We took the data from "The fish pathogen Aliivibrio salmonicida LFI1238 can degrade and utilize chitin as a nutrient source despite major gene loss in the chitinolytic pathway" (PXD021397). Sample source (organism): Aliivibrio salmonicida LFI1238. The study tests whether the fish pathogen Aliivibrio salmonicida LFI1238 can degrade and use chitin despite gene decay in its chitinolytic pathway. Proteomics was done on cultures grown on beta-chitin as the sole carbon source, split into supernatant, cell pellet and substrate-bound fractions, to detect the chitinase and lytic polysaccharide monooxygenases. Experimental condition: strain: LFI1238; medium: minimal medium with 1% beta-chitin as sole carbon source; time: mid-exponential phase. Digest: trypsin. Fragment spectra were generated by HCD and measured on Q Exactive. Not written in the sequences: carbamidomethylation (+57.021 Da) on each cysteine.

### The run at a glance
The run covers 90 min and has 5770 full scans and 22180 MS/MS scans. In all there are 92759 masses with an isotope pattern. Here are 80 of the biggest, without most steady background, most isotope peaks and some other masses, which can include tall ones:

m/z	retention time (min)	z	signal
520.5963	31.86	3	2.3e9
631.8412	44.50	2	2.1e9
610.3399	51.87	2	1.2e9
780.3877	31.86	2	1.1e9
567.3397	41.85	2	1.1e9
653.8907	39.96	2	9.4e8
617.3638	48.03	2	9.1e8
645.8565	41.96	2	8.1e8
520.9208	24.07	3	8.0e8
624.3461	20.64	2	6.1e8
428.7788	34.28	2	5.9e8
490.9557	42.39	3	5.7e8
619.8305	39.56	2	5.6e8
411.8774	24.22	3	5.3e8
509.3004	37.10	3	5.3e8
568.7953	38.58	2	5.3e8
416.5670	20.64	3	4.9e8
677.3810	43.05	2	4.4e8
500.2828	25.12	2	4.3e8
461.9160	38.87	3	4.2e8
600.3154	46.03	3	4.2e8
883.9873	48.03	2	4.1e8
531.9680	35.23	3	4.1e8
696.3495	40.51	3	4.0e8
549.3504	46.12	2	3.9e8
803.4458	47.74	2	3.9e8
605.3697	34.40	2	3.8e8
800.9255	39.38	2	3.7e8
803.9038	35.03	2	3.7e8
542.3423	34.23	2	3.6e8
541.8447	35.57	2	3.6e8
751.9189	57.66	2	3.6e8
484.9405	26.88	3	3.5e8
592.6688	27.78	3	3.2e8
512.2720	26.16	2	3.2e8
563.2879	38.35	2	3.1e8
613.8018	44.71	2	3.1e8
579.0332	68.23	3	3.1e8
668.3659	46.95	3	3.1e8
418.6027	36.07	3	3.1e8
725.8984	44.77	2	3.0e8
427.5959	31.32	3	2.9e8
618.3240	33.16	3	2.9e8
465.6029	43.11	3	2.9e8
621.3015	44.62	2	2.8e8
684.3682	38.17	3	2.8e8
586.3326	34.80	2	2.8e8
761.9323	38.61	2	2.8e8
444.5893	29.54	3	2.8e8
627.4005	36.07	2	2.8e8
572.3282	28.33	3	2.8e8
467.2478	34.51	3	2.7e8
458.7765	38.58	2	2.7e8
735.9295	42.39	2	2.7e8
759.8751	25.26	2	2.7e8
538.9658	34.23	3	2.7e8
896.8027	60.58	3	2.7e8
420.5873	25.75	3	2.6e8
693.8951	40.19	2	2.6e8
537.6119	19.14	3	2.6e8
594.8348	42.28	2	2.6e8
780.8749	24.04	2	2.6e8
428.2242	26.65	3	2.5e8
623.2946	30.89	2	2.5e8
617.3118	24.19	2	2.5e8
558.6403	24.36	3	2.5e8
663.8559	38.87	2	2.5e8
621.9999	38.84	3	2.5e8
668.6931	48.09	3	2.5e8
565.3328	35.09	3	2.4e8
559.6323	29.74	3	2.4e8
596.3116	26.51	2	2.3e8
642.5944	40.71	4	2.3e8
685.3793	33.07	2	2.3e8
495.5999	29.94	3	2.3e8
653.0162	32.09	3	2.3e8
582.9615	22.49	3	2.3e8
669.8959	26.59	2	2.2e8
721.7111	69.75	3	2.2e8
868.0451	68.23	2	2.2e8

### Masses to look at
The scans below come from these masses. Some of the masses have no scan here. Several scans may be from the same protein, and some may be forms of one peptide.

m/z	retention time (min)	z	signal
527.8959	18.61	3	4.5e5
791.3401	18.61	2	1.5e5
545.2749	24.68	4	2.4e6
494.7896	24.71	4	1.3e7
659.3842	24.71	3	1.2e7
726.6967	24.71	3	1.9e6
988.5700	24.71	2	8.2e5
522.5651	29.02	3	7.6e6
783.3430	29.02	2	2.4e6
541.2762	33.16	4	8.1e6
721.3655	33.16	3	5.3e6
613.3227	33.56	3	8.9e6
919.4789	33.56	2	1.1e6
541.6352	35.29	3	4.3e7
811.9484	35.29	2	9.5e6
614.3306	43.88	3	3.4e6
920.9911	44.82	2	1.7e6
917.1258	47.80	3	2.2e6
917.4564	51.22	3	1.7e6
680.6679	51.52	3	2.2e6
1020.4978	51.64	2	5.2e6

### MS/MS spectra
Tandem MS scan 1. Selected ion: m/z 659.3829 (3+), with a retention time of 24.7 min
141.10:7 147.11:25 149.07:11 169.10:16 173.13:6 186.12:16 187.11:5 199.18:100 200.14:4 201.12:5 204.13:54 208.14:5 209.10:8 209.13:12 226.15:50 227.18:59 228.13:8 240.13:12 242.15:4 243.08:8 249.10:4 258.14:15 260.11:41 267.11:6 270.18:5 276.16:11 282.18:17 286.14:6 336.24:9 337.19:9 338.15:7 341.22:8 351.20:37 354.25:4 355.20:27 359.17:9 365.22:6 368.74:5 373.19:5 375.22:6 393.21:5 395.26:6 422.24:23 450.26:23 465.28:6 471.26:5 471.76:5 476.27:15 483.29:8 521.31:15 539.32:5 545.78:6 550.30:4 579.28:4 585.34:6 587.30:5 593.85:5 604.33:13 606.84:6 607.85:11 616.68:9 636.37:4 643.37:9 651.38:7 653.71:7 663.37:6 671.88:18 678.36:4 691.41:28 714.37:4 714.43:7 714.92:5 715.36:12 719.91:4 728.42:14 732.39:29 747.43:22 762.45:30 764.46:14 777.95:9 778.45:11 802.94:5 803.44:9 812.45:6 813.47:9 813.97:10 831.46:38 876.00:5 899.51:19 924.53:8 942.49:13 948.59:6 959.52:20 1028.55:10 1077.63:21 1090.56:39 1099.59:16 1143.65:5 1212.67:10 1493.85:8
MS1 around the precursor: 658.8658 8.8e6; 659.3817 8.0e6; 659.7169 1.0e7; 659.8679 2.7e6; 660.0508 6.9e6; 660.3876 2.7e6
Annotation: y1 +K at 147.11, y2 +G at 204.13, y3 +F at 351.20, y4 +A at 422.24, y5 +V at 521.31, y7 +GI at 691.41, y8 +A at 762.45, y9 +H at 899.51, y9 2+ at 450.26, y10 +E at 1028.55, y11 +A at 1099.59, y11 2+ at 550.30, y12 +L at 1212.67, y12 2+ at 606.84, y15 +PAI at 1493.85, y15 2+ at 747.43, y17 2+ +KE at 876.00, y18 2+ +P at 924.53, y18 3+ at 616.68, b2 +KP at 226.15, b3 +K at 354.25, b4 +E at 483.29, b4 2+ at 242.15, b6 +PA at 651.38, b7 +I at 764.46, b9 +LA at 948.59, b10 +E at 1077.63, b10 2+ at 539.32, b11 2+ +H at 607.85, b12 2+ +A at 643.37, b13 2+ +G at 671.88, b14 2+ +I at 728.42, b15 2+ +V at 777.95, b16 2+ +A at 813.47, y2-H2O at 186.12, y2-NH3 at 187.11, y16-H2O 2+ at 802.94, y16-NH3 2+ at 803.44, b2-H2O at 208.14, b2-NH3 at 209.13, b3-H2O at 336.24, b4-H2O at 465.28, b13-NH3 2+ at 663.37, b14-NH3 2+ at 719.91, prec-NH3 3+ at 653.71, internal-PA-CO at 141.10, internal-PA at 169.10, internal-IL-CO at 199.18, internal-HA at 209.10, internal-IL at 227.18, internal-KE-H2O at 240.13, internal-EH-H2O at 249.10, internal-KE at 258.14, internal-EH at 267.11, internal-GIV at 270.18, internal-PAI at 282.18, internal-PKE-H2O at 337.19, internal-AEH at 338.15, internal-AGIV at 341.22, internal-PKE at 355.20, internal-PAIL at 395.26, internal-PKEPAI at 636.37, b15 2+ M+1 at 778.45, b16 2+ M+1 at 813.97
Ranking: {"KPKEPAILAEHAGIVAFGK": 0.99}

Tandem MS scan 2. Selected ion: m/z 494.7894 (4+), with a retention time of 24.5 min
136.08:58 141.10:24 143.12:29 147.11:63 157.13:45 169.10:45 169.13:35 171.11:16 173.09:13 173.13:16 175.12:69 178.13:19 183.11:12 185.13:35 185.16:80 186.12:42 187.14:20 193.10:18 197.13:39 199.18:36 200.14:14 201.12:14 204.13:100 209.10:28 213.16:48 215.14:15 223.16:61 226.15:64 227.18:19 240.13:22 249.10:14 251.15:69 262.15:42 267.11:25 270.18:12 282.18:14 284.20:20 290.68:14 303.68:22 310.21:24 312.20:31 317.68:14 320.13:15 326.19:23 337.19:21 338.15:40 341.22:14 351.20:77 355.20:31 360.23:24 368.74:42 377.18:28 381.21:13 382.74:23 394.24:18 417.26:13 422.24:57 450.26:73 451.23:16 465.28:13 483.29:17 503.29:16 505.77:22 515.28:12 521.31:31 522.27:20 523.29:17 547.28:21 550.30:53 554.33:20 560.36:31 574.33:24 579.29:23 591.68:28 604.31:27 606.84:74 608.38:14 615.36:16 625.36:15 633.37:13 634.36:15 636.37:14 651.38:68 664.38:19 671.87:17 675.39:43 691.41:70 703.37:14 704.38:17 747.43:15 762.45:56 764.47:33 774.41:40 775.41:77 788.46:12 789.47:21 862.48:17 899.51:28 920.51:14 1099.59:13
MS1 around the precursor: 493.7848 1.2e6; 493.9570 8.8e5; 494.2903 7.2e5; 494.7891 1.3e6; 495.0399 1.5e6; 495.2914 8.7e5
The same neutral mass as scan 1, in a different charge state and at about the same time. Recurring here: scan 1's y7, y8, y9, y9 2+, y11, y11 2+, y12 2+ and y15 2+.
Annotation: y1 +K at 147.11, y2 +G at 204.13, y3 +F at 351.20, y4 +A at 422.24, y5 +V at 521.31, y7 +GI at 691.41, y8 +A at 762.45, y9 +H at 899.51, y9 2+ at 450.26, y11 +AE at 1099.59, y11 2+ at 550.30, y12 2+ +L at 606.84, y15 2+ +PAI at 747.43, b2 +KP at 226.15, b4 +KE at 483.29, b5 2+ +P at 290.68, b6 +A at 651.38, b6 2+ at 326.19, b7 +I at 764.47, b7 2+ at 382.74, b13 2+ at 671.87, y2-H2O at 186.12, y10-H2O 2+ at 505.77, b4-H2O at 465.28, b6-H2O at 633.37, b6-NH3 at 634.36, b6-NH3 2+ at 317.68, internal-GIV at 270.18, internal-PAI at 282.18, internal-IVA at 284.20, internal-AEH-H2O at 320.13, internal-PKE-H2O at 337.19, internal-AEH at 338.15, internal-AGIV at 341.22, internal-PKE at 355.20, internal-LAEH at 451.23, internal-PKEPAI at 636.37
Ranking: {"KPKEPAILAEHAGIVAFGK": 0.99}

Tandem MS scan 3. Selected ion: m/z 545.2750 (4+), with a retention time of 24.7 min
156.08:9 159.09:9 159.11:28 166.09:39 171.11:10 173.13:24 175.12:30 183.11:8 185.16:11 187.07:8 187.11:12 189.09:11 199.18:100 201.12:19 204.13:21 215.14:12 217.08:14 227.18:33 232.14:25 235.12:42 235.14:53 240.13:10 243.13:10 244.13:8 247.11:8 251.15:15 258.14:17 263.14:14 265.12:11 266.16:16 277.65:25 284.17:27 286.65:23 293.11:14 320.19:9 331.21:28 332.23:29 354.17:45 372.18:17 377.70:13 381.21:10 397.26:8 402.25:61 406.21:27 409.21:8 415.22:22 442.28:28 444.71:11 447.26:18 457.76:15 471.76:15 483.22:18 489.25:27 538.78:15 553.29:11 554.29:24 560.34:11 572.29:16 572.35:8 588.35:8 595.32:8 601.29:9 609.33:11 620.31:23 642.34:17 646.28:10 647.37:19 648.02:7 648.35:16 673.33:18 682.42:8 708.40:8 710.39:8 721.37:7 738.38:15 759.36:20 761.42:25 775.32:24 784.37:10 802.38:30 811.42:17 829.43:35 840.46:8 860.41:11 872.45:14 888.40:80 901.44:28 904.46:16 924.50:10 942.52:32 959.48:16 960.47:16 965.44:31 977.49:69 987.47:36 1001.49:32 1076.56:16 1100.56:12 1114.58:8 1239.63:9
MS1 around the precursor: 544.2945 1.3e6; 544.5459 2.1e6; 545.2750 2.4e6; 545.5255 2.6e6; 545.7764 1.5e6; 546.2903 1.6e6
Annotation: y2 +HK at 284.17, y3 +I at 397.26, y5 +EM[Oxidation] at 673.33, y6 +E at 802.38, y7 +Y at 965.44, y7 2+ at 483.22, b2 +LL at 227.18, b10 at 1114.58, y2-H2O at 266.16, y5-CH4SO at 609.33, y6-CH4SO at 738.38, y6-H2O at 784.37, y7-CH4SO at 901.44, a2 at 199.18
Ranking: {"LLITRDDTGEVYEEM[Oxidation]IHK": 0.90}

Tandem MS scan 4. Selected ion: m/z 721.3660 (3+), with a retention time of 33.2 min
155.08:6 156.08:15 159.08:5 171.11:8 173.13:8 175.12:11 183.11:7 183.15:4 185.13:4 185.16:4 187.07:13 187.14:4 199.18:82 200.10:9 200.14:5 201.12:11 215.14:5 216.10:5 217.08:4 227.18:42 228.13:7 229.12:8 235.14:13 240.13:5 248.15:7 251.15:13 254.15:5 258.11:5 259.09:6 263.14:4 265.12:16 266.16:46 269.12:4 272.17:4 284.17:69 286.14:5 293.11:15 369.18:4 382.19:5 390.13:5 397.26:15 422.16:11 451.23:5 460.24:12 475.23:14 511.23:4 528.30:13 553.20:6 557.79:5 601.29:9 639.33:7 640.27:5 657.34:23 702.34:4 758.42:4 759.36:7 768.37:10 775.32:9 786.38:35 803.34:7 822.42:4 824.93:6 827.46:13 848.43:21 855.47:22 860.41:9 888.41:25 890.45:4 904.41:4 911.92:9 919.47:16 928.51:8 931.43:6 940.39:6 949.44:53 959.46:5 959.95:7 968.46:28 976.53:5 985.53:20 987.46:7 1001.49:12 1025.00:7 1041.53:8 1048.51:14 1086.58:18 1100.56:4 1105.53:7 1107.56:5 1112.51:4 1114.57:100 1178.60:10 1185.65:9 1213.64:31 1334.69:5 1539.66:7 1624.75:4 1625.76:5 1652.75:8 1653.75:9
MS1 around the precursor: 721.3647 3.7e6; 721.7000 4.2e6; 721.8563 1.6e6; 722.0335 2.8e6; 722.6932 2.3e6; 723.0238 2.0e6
Against scan 3, the neutral mass is about 15.99 Da lighter. Shared peaks include that scan's b2, b10, y2 and y3. Shifted by that mass, divided by the ion's charge: that scan's y5 to 657.34, y6 to 786.38, y7 to 949.44, y7 2+ to 475.23.
Annotation: y2 +HK at 284.17, y3 +I at 397.26, y4 +M at 528.30, y5 +E at 657.34, y6 +E at 786.38, y7 +Y at 949.44, y7 2+ at 475.23, y8 +V at 1048.51, y15 2+ at 911.92, y16 2+ +I at 968.46, y17 2+ +L at 1025.00, b2 +LL at 227.18, b7 at 827.46, b8 +T at 928.51, b9 +G at 985.53, b10 +E at 1114.57, b10 2+ at 557.79, b11 +V at 1213.64, y2-H2O at 266.16, y5-H2O at 639.33, y6-H2O at 768.37, y7-H2O at 931.43, y16-H2O 2+ at 959.46, y16-NH3 2+ at 959.95, a2 at 199.18, a10 at 1086.58, a11 at 1185.65, internal-TG at 159.08, internal-GE at 187.07, internal-IT-CO at 187.14, internal-EV-CO at 201.12, internal-IT at 215.14, internal-DT at 217.08, internal-EV at 229.12, internal-VY-CO at 235.14, internal-IH at 251.15, internal-EE at 259.09, internal-VY at 263.14, internal-YE-CO at 265.12, internal-GEV at 286.14, internal-YE at 293.11, internal-MIH at 382.19, internal-EEM at 390.13, internal-YEE at 422.16, internal-EMIH at 511.23, internal-YEEM at 553.20
Ranking: {"LLITRDDTGEVYEEMIHK": 0.99}

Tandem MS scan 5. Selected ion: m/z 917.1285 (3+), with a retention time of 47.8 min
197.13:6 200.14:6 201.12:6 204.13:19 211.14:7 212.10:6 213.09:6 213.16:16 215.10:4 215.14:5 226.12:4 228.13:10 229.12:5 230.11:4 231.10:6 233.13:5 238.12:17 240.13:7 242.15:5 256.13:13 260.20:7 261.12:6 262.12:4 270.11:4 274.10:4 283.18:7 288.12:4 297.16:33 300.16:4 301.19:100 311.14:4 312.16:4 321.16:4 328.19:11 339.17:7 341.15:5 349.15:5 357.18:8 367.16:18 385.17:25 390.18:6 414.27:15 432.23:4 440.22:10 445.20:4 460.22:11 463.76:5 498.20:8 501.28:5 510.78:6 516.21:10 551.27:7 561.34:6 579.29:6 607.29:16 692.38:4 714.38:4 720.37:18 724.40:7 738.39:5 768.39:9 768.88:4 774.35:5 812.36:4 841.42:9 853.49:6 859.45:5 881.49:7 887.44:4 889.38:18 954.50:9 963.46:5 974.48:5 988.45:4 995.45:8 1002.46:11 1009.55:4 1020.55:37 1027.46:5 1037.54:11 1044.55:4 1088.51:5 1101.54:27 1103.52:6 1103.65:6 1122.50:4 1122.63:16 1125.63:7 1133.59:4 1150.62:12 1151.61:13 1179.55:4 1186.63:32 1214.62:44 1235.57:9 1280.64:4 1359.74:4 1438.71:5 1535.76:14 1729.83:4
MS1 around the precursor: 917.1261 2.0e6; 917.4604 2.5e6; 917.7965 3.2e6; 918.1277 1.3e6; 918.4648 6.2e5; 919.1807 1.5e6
Annotation: y2 +GK at 204.13, y3 +P at 301.19, y4 +L at 414.27, y5 +F at 561.34, y6 +Y at 724.40, y9 +PAQ at 1020.55, y9 2+ at 510.78, y11 +EM at 1280.64, y13 +GT at 1438.71, y14 +P at 1535.76, b2 +LV at 213.16, b3 +D at 328.19, b8 at 841.42, b9 +I at 954.50, b10 +M[Oxidation] at 1101.54, b10 2+ at 551.27, b11 +I at 1214.62, b16 at 1729.83, y3-H2O at 283.18, b10-CH4SO at 1037.54, b11-CH4SO at 1150.62, a11 at 1186.63, internal-PGT-H2O at 238.12, internal-PGT at 256.13, internal-GTE-H2O at 270.11, internal-GTE at 288.12, internal-PAQ at 297.16, internal-PGTE at 385.17, internal-PAQY at 460.22, internal-PGTEM at 516.21, internal-PAQYF at 607.29, internal-PAQYFL at 720.37
Ranking: {"LVDANGRDIM[Oxidation]IPGTEMPAQYFLPGK": 0.99}

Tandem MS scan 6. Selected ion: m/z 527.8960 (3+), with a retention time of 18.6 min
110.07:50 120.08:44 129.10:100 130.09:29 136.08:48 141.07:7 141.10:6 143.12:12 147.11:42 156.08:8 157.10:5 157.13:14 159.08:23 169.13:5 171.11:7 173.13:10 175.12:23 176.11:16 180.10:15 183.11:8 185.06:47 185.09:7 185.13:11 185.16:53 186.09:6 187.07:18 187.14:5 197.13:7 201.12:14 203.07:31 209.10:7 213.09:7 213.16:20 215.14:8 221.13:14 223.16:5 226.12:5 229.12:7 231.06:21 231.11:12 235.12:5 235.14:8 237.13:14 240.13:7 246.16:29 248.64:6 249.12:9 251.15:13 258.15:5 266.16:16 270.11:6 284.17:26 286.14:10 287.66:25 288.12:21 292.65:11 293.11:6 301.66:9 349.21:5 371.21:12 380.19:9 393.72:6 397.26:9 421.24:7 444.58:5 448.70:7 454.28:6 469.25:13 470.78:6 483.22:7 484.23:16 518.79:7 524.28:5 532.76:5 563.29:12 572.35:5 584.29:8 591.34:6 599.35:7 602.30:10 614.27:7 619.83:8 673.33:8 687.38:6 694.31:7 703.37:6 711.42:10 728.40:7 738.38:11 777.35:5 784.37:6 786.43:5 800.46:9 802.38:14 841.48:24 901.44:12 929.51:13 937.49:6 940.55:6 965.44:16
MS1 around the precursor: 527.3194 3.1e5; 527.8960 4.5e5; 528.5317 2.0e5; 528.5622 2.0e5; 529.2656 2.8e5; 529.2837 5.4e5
Relative to scan 3, this peptide measures about 596.40 Da lighter. Recurring here: scan 3's y2, y3, y5, y6, y7 and y7 2+.
Annotation: y1 +K at 147.11, y2 +H at 284.17, y3 +I at 397.26, y5 +EM[Oxidation] at 673.33, y6 +E at 802.38, y7 +Y at 965.44, y7 2+ at 483.22, y8 2+ +V at 532.76, b2 +DD at 231.06, y1-H2O at 129.10, y1-NH3 at 130.09, y2-H2O at 266.16, y6-CH4SO at 738.38, y6-H2O at 784.37, y7-CH4SO at 901.44, a2 at 203.07, internal-TGE-H2O at 270.11, internal-GEV at 286.14, internal-TGE at 288.12, immonium H at 110.07, immonium Y at 136.08
Ranking: {"DDTGEVYEEM[Oxidation]IHK": 0.99}
Probably mixed in: IVLEHITTK (2+, m/z 527.32): b2 at 213.16, y3 at 349.21, y5 at 599.35, y6 at 728.40, y7 at 841.48, y8 at 940.55

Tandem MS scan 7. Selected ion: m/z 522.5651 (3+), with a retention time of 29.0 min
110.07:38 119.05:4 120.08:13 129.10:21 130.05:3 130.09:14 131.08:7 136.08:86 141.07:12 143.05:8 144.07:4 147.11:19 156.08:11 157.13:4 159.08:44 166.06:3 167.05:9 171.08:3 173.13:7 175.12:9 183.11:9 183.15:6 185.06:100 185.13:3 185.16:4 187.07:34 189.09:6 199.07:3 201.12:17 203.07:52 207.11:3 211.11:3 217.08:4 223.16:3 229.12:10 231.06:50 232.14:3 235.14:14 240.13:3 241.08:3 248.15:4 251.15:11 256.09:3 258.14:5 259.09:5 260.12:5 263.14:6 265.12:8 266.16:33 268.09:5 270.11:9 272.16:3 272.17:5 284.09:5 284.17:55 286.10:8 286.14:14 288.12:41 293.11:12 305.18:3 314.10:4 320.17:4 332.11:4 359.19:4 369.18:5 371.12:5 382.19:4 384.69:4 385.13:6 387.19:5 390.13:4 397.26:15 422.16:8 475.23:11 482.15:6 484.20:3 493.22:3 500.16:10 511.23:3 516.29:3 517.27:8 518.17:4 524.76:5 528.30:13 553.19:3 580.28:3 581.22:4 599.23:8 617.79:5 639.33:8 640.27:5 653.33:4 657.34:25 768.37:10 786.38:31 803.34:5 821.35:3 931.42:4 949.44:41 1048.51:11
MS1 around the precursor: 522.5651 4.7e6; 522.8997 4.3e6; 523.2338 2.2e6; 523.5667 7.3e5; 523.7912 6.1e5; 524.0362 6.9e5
Against scan 6, the neutral mass is about 15.99 Da lighter. Recurring here: that scan's b2, y1, y2 and y3. Shifted by that mass, divided by the ion's charge: scan 6's y5 to 657.34, y6 to 786.38, y7 to 949.44, y7 2+ to 475.23, y8 2+ to 524.76.
Annotation: y1 +K at 147.11, y2 +H at 284.17, y3 +I at 397.26, y4 +M at 528.30, y5 +E at 657.34, y6 +E at 786.38, y7 +Y at 949.44, y7 2+ at 475.23, y8 +V at 1048.51, y8 2+ at 524.76, y10 2+ +GE at 617.79, b2 +DD at 231.06, b3 +T at 332.11, b5 +GE at 518.17, y1-H2O at 129.10, y1-NH3 at 130.09, y2-H2O at 266.16, y5-H2O at 639.33, y5-H2O 2+ at 320.17, y6-H2O at 768.37, y6-H2O 2+ at 384.69, y7-H2O at 931.42, y9-H2O 2+ at 580.28, b3-H2O at 314.10, b4-H2O at 371.12, b5-H2O at 500.16, b6-H2O at 599.23, a2 at 203.07, internal-TG-CO at 131.08, internal-TG-H2O at 141.07, internal-TG at 159.08, internal-GE at 187.07, internal-DT-CO at 189.09, internal-DT-H2O at 199.07, internal-EV-CO at 201.12, internal-EV-H2O at 211.11, internal-DT at 217.08, internal-IH-CO at 223.16, internal-EV at 229.12, internal-VY-CO at 235.14, internal-EE-H2O at 241.08, internal-IH at 251.15, internal-EE at 259.09, internal-VY at 263.14, internal-YE-CO at 265.12, internal-TGE-H2O at 270.11, internal-GEV at 286.14, internal-TGE at 288.12, internal-YE at 293.11, internal-MIH at 382.19, internal-TGEV at 387.19, internal-EEM at 390.13, internal-YEE at 422.16, internal-EMIH at 511.23, internal-YEEM at 553.19, immonium H at 110.07, immonium Y at 136.08
Ranking: {"DDTGEVYEEMIHK": 0.99}

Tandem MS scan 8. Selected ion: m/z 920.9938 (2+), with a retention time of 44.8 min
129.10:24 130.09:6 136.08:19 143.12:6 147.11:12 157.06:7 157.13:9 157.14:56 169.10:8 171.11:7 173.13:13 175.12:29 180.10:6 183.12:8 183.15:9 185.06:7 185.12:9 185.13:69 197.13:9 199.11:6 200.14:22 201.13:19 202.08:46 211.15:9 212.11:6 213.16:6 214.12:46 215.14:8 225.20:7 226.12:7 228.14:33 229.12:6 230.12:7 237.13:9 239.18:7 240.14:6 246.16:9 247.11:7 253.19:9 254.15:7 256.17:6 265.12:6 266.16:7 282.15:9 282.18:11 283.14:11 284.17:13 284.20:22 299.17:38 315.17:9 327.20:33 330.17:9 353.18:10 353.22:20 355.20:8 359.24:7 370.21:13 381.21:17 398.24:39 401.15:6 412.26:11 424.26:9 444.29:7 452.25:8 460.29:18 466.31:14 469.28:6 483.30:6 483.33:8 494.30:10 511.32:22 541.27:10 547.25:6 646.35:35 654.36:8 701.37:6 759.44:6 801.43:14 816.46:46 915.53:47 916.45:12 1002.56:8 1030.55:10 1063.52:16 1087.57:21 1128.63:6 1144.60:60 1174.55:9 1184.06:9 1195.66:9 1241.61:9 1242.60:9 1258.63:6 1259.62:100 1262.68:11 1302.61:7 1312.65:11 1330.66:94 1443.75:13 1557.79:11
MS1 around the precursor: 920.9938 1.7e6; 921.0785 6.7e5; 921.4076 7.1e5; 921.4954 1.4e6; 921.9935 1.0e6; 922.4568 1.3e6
Annotation: y1 +R at 175.12, y2 +A at 246.16, y3 +L at 359.24, y4 +T at 460.29, y6 +GE at 646.35, y7 +I at 759.44, y8 +G at 816.46, y9 +V at 915.53, y10 +D at 1030.55, y11 +G at 1087.57, y12 +G at 1144.60, y13 +D at 1259.62, y14 +A at 1330.66, y15 +L at 1443.75, y16 +N at 1557.79, b2 +AI at 185.13, b3 +V at 284.20, b4 +N at 398.24, b5 +L at 511.32, y13-H2O at 1241.61, y13-NH3 at 1242.60, y14-H2O at 1312.65, b4-NH3 at 381.21, b5-NH3 at 494.30, a2 at 157.14, a5 at 483.33, internal-GI-CO at 143.12, internal-GI at 171.11, internal-TL-H2O at 197.13, internal-NL-CO at 200.14, internal-IV at 213.16, internal-VN at 214.12, internal-TL at 215.14, internal-NL at 228.14, internal-NLA at 299.17, internal-IVN at 327.20
Ranking: {"AIVNLADGGDVGIGETLAR": 0.99}

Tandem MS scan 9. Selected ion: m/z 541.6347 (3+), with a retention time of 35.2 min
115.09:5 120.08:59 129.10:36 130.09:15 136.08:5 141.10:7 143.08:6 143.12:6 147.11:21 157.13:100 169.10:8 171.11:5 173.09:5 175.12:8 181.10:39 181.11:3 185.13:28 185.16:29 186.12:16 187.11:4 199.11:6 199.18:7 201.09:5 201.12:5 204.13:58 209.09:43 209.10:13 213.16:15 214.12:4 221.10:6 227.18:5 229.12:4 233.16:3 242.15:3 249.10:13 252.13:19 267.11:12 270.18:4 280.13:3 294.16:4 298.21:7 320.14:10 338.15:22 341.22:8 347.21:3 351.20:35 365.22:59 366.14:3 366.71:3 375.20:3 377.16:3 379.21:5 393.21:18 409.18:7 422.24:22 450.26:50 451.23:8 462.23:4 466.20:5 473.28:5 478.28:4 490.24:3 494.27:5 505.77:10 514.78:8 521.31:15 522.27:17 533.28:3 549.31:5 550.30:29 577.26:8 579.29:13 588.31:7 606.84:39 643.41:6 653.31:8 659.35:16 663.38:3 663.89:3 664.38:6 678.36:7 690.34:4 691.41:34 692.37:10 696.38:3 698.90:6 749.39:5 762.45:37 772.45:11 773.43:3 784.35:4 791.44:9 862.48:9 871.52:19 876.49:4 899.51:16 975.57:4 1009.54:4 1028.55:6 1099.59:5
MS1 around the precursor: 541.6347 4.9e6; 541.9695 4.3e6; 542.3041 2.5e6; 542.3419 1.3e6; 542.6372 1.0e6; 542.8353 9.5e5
Relative to scan 1, this peptide measures about 353.24 Da lighter. Shared peaks include that scan's y7, y8, y9, y9 2+, y10, y11, y11 2+ and y12 2+.
Annotation: y1 +K at 147.11, y2 +G at 204.13, y3 +F at 351.20, y4 +A at 422.24, y5 +V at 521.31, y7 +GI at 691.41, y8 +A at 762.45, y9 +H at 899.51, y9 2+ at 450.26, y10 +E at 1028.55, y10 2+ at 514.78, y11 +A at 1099.59, y11 2+ at 550.30, y12 2+ +L at 606.84, y13 2+ +I at 663.38, y14 2+ +A at 698.90, y1-H2O at 129.10, y1-NH3 at 130.09, y2-H2O at 186.12, y2-NH3 at 187.11, y10-H2O 2+ at 505.77, b2-H2O at 209.09, b3-H2O at 280.13, b4-H2O at 393.21, a2 at 199.11, internal-PA-CO at 141.10, internal-GI-CO at 143.12, internal-AI-CO at 157.13, internal-PA at 169.10, internal-GI at 171.11, internal-AE-CO at 173.09, internal-HA-CO at 181.11, internal-AI at 185.13, internal-IV-CO at 185.16, internal-IL-CO at 199.18, internal-AE at 201.09, internal-HA at 209.10, internal-IV at 213.16, internal-IL at 227.18, internal-AGI at 242.15, internal-EH-H2O at 249.10, internal-EH at 267.11, internal-GIV at 270.18, internal-AIL at 298.21, internal-AEH-H2O at 320.14, internal-AEH at 338.15, internal-AGIV at 341.22, internal-VAFG at 375.20, internal-HAGI at 379.21, internal-AEHA at 409.18, internal-LAEH at 451.23, immonium F at 120.08, y13 2+ M+1 at 663.89
Ranking: {"EPAILAEHAGIVAFGK": 0.99}

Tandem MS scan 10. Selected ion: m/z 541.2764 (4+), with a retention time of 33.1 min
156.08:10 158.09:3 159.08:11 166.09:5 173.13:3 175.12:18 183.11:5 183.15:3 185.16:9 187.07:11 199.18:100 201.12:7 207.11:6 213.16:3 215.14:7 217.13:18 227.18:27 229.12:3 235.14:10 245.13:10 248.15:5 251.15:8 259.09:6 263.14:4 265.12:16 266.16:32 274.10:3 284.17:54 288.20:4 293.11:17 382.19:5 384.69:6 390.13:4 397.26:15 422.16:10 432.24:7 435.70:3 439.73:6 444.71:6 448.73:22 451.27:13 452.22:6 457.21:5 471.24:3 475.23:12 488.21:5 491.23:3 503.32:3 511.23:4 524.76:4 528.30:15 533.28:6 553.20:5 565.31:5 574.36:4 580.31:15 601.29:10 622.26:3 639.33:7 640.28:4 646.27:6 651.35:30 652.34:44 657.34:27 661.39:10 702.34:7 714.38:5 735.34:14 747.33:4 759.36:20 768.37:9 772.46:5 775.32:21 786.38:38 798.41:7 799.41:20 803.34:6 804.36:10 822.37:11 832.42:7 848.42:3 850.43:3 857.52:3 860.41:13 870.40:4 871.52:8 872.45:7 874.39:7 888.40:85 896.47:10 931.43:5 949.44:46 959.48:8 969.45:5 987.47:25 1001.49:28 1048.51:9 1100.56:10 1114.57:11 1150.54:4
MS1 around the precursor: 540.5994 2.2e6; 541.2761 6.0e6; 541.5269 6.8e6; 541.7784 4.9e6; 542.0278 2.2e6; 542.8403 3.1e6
The same neutral mass as scan 4, in a different charge state and at about the same time. Shared peaks include scan 4's y2, y3, y4, y5, y6, y7, y7 2+ and y8.
Annotation: y2 +HK at 284.17, y3 +I at 397.26, y4 +M at 528.30, y5 +E at 657.34, y6 +E at 786.38, y7 +Y at 949.44, y7 2+ at 475.23, y8 +V at 1048.51, y8 2+ at 524.76, b2 +LL at 227.18, b10 at 1114.57, y2-H2O at 266.16, y5-H2O at 639.33, y6-H2O at 768.37, y6-H2O 2+ at 384.69, y7-H2O at 931.43, a2 at 199.18, internal-DTG at 274.10, internal-MIH at 382.19, internal-EEM at 390.13, internal-YEE at 422.16, internal-TRDD at 488.21, internal-EMIH at 511.23, internal-YEEM at 553.20
Ranking: {"LLITRDDTGEVYEEMIHK": 0.90}

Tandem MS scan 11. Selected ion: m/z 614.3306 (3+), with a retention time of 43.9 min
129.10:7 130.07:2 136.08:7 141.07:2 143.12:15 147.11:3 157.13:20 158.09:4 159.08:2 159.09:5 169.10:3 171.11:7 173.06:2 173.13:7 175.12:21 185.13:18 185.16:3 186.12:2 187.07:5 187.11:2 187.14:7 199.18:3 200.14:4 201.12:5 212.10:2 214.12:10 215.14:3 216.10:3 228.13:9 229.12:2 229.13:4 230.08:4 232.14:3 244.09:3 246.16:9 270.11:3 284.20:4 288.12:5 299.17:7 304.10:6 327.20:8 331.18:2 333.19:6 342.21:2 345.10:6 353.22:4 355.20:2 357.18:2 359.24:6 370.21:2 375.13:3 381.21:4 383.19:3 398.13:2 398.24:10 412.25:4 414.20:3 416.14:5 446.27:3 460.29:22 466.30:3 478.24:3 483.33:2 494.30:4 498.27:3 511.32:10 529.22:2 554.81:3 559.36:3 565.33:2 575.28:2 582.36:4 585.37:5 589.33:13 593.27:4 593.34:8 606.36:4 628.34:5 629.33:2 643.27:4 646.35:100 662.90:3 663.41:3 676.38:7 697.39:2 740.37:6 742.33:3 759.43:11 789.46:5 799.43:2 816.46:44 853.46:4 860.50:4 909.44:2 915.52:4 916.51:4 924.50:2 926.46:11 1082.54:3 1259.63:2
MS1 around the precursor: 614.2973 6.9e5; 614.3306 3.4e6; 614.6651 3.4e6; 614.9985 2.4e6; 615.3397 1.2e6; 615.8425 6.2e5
Same neutral mass as scan 8, at another charge. The peaks in common include that scan's y2, y3, y4, y6, y7, y8, y9 and y13.
Annotation: y1 +R at 175.12, y2 +A at 246.16, y3 +L at 359.24, y4 +T at 460.29, y5 +E at 589.33, y6 +G at 646.35, y7 +I at 759.43, y8 +G at 816.46, y9 +V at 915.52, y13 at 1259.63, b2 +AI at 185.13, b3 +V at 284.20, b4 +N at 398.24, b5 +L at 511.32, b6 +A at 582.36, b7 +D at 697.39, b10 +GGD at 926.46, b12 +VG at 1082.54, y1-NH3 at 158.09, y2-NH3 at 229.13, y3-NH3 at 342.21, y6-H2O at 628.34, y6-NH3 at 629.33, y8-NH3 at 799.43, b4-NH3 at 381.21, b5-NH3 at 494.30, b6-NH3 at 565.33, b10-NH3 at 909.44, a2 at 157.13, a5 at 483.33, internal-GI-CO at 143.12, internal-AD-CO at 159.08, internal-GI at 171.11, internal-DG at 173.06, internal-VN-CO at 186.12, internal-AD at 187.07, internal-TL-CO at 187.14, internal-NL-CO at 200.14, internal-VN at 214.12, internal-TL at 215.14, internal-NL at 228.13, internal-DGG at 230.08, internal-ADG at 244.09, internal-GET-H2O at 270.11, internal-GET at 288.12, internal-NLA at 299.17, internal-IVN at 327.20, internal-DGGD at 345.10, internal-LADG at 357.18, internal-NLAD at 414.20
Ranking: {"AIVNLADGGDVGIGETLAR": 0.99}

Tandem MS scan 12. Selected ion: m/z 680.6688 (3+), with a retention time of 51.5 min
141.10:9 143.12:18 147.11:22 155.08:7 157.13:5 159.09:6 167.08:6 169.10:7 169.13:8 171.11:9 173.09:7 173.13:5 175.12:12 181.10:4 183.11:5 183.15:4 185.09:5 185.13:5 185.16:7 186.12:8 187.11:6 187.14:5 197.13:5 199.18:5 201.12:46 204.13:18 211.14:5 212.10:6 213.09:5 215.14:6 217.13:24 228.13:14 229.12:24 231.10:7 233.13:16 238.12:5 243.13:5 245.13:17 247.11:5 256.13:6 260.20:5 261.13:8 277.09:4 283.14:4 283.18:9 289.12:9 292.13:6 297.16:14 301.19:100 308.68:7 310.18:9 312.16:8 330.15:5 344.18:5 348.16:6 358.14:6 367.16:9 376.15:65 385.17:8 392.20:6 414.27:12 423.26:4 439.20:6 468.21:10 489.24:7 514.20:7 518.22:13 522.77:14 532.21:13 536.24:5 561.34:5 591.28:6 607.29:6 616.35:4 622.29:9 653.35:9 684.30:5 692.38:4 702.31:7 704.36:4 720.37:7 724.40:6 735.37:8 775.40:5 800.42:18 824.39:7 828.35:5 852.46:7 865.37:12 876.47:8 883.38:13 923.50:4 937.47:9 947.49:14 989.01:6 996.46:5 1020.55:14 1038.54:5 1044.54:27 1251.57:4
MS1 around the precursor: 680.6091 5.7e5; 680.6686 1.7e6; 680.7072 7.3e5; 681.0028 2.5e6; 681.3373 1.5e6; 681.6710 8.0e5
Relative to scan 5, the neutral mass is about 709.38 Da lighter. The peaks in common include scan 5's y2, y3, y4, y5, y6 and y9.
Annotation: y1 +K at 147.11, y2 +G at 204.13, y3 +P at 301.19, y4 +L at 414.27, y5 +F at 561.34, y6 +Y at 724.40, y7 +Q at 852.46, y8 +A at 923.50, y9 +P at 1020.55, b2 +DI at 229.12, b3 +M[Oxidation] at 376.15, b4 +I at 489.24, y2-H2O at 186.12, y2-NH3 at 187.11, y3-H2O at 283.18, b3-CH4SO at 312.16, b3-H2O at 358.14, a2 at 201.12, a3 at 348.16, internal-PGT-H2O at 238.12, internal-PGT at 256.13, internal-PAQ at 297.16, internal-PGTE at 385.17, internal-QYF at 439.20, internal-PGTEM[Oxidation] at 532.21, internal-PAQYF at 607.29, internal-PAQYFL at 720.37
Ranking: {"DIM[Oxidation]IPGTEM[Oxidation]PAQYFLPGK": 0.99}

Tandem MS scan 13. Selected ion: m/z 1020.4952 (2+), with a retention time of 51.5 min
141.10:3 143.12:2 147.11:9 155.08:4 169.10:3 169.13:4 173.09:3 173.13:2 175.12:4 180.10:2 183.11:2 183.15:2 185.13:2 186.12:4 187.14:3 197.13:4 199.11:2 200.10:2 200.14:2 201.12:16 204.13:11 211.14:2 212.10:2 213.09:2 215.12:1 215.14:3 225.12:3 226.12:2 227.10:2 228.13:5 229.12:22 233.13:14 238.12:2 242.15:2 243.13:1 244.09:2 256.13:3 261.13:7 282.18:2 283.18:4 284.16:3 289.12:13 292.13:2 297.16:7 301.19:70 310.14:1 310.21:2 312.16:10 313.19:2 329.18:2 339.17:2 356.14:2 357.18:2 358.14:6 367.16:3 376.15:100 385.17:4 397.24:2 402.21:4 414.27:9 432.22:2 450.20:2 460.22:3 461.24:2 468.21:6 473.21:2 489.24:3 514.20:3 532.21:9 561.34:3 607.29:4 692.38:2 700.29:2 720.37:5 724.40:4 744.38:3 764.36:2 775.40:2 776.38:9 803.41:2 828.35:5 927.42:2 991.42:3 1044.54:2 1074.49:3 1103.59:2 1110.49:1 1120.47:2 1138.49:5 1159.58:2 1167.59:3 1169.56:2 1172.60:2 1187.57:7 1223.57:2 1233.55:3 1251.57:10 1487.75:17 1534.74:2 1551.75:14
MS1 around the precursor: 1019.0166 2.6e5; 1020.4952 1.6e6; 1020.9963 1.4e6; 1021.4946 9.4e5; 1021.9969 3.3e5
Same neutral mass as scan 12, in a different charge state and at about the same time. Shared peaks include that scan's b3, b4, y1, y2, y3, y4, y5 and y6.
Annotation: y1 +K at 147.11, y2 +G at 204.13, y3 +P at 301.19, y4 +L at 414.27, y5 +F at 561.34, y6 +Y at 724.40, y10 at 1167.59, y14 at 1551.75, y14 2+ at 776.38, b2 +DI at 229.12, b3 +M[Oxidation] at 376.15, b4 +I at 489.24, y2-H2O at 186.12, y3-H2O at 283.18, y3-NH3 at 284.16, y4-NH3 at 397.24, y10-CH4SO at 1103.59, y14-CH4SO at 1487.75, y14-NH3 at 1534.74, y14-CH4SO 2+ at 744.38, b3-CH4SO at 312.16, b3-H2O at 358.14, a2 at 201.12, a4 at 461.24, internal-PA-CO at 141.10, internal-PG at 155.08, internal-PA at 169.10, internal-IP-CO at 183.15, internal-AQ at 200.10, internal-IP at 211.14, internal-IM[Oxidation]-CO at 233.13, internal-PGT-H2O at 238.12, internal-PGT at 256.13, internal-IM[Oxidation] at 261.13, internal-QY at 292.13, internal-PAQ at 297.16, internal-PGTE at 385.17, internal-PAQY at 460.22, internal-PGTEM[Oxidation] at 532.21, internal-PAQYF at 607.29, internal-PAQYFL at 720.37
Ranking: {"DIM[Oxidation]IPGTEM[Oxidation]PAQYFLPGK": 0.99}

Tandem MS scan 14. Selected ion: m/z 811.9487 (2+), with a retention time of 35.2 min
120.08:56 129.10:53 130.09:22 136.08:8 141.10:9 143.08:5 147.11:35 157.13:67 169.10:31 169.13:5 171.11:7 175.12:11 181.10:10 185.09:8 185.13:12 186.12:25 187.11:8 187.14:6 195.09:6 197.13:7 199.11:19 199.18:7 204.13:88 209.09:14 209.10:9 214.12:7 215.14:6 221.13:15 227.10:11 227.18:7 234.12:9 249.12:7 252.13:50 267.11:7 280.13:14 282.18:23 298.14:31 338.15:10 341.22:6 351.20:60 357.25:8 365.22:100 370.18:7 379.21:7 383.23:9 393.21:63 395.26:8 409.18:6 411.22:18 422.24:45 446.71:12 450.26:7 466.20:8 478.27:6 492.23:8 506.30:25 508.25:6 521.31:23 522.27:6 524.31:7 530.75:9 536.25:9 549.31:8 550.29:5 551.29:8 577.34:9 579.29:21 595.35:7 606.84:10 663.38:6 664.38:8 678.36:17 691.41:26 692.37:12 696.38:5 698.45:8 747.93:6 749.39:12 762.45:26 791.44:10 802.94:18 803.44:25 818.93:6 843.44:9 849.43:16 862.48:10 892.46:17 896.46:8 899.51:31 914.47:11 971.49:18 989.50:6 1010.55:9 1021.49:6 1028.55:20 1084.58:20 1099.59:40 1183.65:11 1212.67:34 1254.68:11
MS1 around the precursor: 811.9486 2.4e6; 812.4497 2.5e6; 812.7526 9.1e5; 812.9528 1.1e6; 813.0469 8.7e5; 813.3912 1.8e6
The same neutral mass as scan 9, at another charge and at about the same time. Recurring here: scan 9's y8, y9, y9 2+, y10, y11, y11 2+, y12 2+ and y13 2+.
Annotation: y1 +K at 147.11, y2 +G at 204.13, y3 +F at 351.20, y4 +A at 422.24, y5 +V at 521.31, y7 +GI at 691.41, y8 +A at 762.45, y9 +H at 899.51, y9 2+ at 450.26, y10 +E at 1028.55, y11 +A at 1099.59, y11 2+ at 550.29, y12 +L at 1212.67, y12 2+ at 606.84, y13 2+ +I at 663.38, b2 +EP at 227.10, b3 +A at 298.14, b4 +I at 411.22, b5 +L at 524.31, b6 +A at 595.35, b10 at 989.50, y1-H2O at 129.10, y1-NH3 at 130.09, y2-H2O at 186.12, y2-NH3 at 187.11, y10-H2O at 1010.55, b2-H2O at 209.09, b3-H2O at 280.13, b4-H2O at 393.21, b5-H2O at 506.30, b6-H2O at 577.34, b8-H2O at 843.44, b9-H2O at 914.47, b10-H2O at 971.49, b11-H2O at 1084.58, b12-H2O at 1183.65, b13-H2O at 1254.68, a2 at 199.11, a4 at 383.23, prec-H2O 2+ at 802.94, internal-PA-CO at 141.10, internal-AI-CO at 157.13, internal-PA at 169.10, internal-GI at 171.11, internal-AI at 185.13, internal-IL-CO at 199.18, internal-HA at 209.10, internal-IL at 227.18, internal-EH at 267.11, internal-PAI at 282.18, internal-AEH at 338.15, internal-AGIV at 341.22, internal-HAGI at 379.21, internal-PAIL at 395.26, internal-AEHA at 409.18, immonium F at 120.08, prec-H2O 2+ M+1 at 803.44
Ranking: {"EPAILAEHAGIVAFGK": 0.99}

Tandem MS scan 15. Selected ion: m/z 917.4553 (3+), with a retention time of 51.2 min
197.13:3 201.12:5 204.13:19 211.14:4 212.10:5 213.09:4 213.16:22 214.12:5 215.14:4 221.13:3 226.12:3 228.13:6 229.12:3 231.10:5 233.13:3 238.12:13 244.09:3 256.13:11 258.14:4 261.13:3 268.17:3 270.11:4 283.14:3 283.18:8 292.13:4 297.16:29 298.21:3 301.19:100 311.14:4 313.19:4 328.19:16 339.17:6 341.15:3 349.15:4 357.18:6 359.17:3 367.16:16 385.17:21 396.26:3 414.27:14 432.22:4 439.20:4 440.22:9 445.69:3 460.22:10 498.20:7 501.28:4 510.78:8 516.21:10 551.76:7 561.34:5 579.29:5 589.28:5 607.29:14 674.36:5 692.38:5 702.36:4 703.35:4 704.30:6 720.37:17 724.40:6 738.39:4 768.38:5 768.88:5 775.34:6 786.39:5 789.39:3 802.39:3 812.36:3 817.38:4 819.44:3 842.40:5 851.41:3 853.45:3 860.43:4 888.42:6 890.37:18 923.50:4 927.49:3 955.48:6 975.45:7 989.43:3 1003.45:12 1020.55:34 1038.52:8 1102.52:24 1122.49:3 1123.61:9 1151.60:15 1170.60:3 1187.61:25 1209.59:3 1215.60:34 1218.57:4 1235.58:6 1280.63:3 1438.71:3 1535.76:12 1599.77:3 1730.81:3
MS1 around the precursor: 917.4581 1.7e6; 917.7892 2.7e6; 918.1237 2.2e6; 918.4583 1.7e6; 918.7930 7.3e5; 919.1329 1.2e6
Relative to scan 5, the neutral mass is about 0.98 Da heavier. Recurring here: scan 5's y4, y5, y6, y9, y9 2+, y11, y13 and y14. Moved by the same mass, divided by the ion's charge: scan 5's b8 to 842.40, b9 to 955.48, b10 to 1102.52, b10 2+ to 551.76, b11 to 1215.60.
Annotation: y2 +GK at 204.13, y3 +P at 301.19, y4 +L at 414.27, y5 +F at 561.34, y6 +Y at 724.40, y8 +AQ at 923.50, y9 +P at 1020.55, y9 2+ at 510.78, y10 +M at 1151.60, y11 +E at 1280.63, y13 +GT at 1438.71, y14 +P at 1535.76, y14 2+ at 768.38, b2 +LV at 213.16, b3 +D at 328.19, b8 at 842.40, b9 +I at 955.48, b10 +M[Oxidation] at 1102.52, b10 2+ at 551.76, b11 +I at 1215.60, b15 at 1599.77, b16 +M at 1730.81, y3-H2O at 283.18, y4-H2O at 396.26, b10-CH4SO at 1038.52, a9 at 927.49, a11 at 1187.61, internal-DI-CO at 201.12, internal-IP at 211.14, internal-TE-H2O at 213.09, internal-DI at 229.12, internal-TE at 231.10, internal-IM[Oxidation]-CO at 233.13, internal-PGT-H2O at 238.12, internal-AN[Deamidated]G at 244.09, internal-PGT at 256.13, internal-IM[Oxidation] at 261.13, internal-IPG at 268.17, internal-YF-CO at 283.14, internal-QY at 292.13, internal-PAQ at 297.16, internal-YF at 311.14, internal-PGTE at 385.17, internal-QYF at 439.20, internal-PAQY at 460.22, internal-PGTEM at 516.21, internal-PAQYF at 607.29, internal-PAQYFL at 720.37, y14 2+ M+1 at 768.88
Ranking: {"LVDAN[Deamidated]GRDIM[Oxidation]IPGTEMPAQYFLPGK": 0.90}

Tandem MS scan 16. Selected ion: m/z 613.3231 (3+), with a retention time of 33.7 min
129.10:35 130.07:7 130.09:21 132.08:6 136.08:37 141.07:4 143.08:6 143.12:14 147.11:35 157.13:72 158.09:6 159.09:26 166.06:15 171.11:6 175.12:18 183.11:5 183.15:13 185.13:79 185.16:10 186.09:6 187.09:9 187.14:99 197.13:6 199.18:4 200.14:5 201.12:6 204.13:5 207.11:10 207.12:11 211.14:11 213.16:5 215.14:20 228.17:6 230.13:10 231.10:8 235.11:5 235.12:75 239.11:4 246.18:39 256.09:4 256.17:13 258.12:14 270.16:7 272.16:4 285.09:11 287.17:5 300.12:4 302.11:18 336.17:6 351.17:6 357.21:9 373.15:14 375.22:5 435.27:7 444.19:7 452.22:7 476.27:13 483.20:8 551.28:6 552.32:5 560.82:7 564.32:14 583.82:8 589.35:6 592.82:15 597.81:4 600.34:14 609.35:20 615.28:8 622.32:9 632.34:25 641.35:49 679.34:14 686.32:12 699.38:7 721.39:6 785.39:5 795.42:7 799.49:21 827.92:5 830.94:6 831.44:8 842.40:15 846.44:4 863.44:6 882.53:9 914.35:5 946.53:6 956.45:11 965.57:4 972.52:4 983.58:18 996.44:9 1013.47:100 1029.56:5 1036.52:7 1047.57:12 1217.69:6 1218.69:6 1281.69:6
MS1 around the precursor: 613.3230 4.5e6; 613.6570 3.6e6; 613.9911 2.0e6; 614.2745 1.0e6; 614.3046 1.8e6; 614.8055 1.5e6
Annotation: y1 +K at 147.11, y2 +V at 246.18, y3 +E at 375.22, y4 +T at 476.27, y5 +I at 589.35, y7 +PI at 799.49, y8 +M[Oxidation] at 946.53, y9 +T at 1047.57, y10 2+ +H at 592.82, y11 +P at 1281.69, y11 2+ at 641.35, b2 +IA at 185.13, b3 +A at 256.17, y1-H2O at 129.10, y1-NH3 at 130.09, y3-H2O at 357.21, y4-NH3 2+ at 230.13, y8-CH4SO at 882.53, y9-CH4SO at 983.58, y9-H2O at 1029.56, y10-CH4SO 2+ at 560.82, y10-H2O 2+ at 583.82, y11-CH4SO at 1217.69, y11-CH4SO 2+ at 609.35, y11-H2O 2+ at 632.34, a2 at 157.13, a3 at 228.17, internal-PHT at 336.17, internal-AWD at 373.15, internal-AAWD at 444.19, internal-PHTM[Oxidation] at 483.20, immonium W at 159.09, y11-CH4SO M+1 at 1218.69
Ranking: {"IAAWDPHTM[Oxidation]PIITEVK": 0.99}
Probably mixed in: NADYTGYEAAVAYTM[Oxidation]GK (3+, m/z 614.27): b2 at 186.09, y2 at 204.13, y3 at 351.17, y4 at 452.22, y5 at 615.28, y6 at 686.32, y7 at 785.39, b8 at 914.35

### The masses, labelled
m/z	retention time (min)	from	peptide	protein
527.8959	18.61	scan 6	DDTGEVYEEM[Oxidation]IHK	rpoC
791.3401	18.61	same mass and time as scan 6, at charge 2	DDTGEVYEEM[Oxidation]IHK	rpoC
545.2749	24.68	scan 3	LLITRDDTGEVYEEM[Oxidation]IHK	rpoC
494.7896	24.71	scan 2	KPKEPAILAEHAGIVAFGK	rpoC
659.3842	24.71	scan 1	KPKEPAILAEHAGIVAFGK	rpoC
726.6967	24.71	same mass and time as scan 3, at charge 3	LLITRDDTGEVYEEM[Oxidation]IHK	rpoC
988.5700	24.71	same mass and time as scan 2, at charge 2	KPKEPAILAEHAGIVAFGK	rpoC
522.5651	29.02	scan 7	DDTGEVYEEMIHK	rpoC
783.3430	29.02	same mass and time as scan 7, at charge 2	DDTGEVYEEMIHK	rpoC
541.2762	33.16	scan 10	LLITRDDTGEVYEEMIHK	rpoC
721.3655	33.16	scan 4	LLITRDDTGEVYEEMIHK	rpoC
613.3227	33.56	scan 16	IAAWDPHTM[Oxidation]PIITEVK	rpoC
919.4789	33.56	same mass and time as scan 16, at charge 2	IAAWDPHTM[Oxidation]PIITEVK	rpoC
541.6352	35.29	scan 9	EPAILAEHAGIVAFGK	rpoC
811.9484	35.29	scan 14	EPAILAEHAGIVAFGK	rpoC
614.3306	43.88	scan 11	AIVNLADGGDVGIGETLAR	rpoC
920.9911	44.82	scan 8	AIVNLADGGDVGIGETLAR	rpoC
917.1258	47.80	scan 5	LVDANGRDIM[Oxidation]IPGTEMPAQYFLPGK	rpoC
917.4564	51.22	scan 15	LVDAN[Deamidated]GRDIM[Oxidation]IPGTEMPAQYFLPGK	rpoC
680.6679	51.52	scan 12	DIM[Oxidation]IPGTEM[Oxidation]PAQYFLPGK	rpoC
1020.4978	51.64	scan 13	DIM[Oxidation]IPGTEM[Oxidation]PAQYFLPGK	rpoC

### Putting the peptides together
- Scans 1, 2, 3, 4, 5, 6, 7, 8, 9, 10, 11, 12, 13, 14, 15 and 16: 8 peptides of DNA-directed RNA polymerase subunit beta' (rpoC, B6ENR2). These scans cover residues 1017-1032, 1080-1123, 1149-1167 and 1175-1192 of its 1401 residues.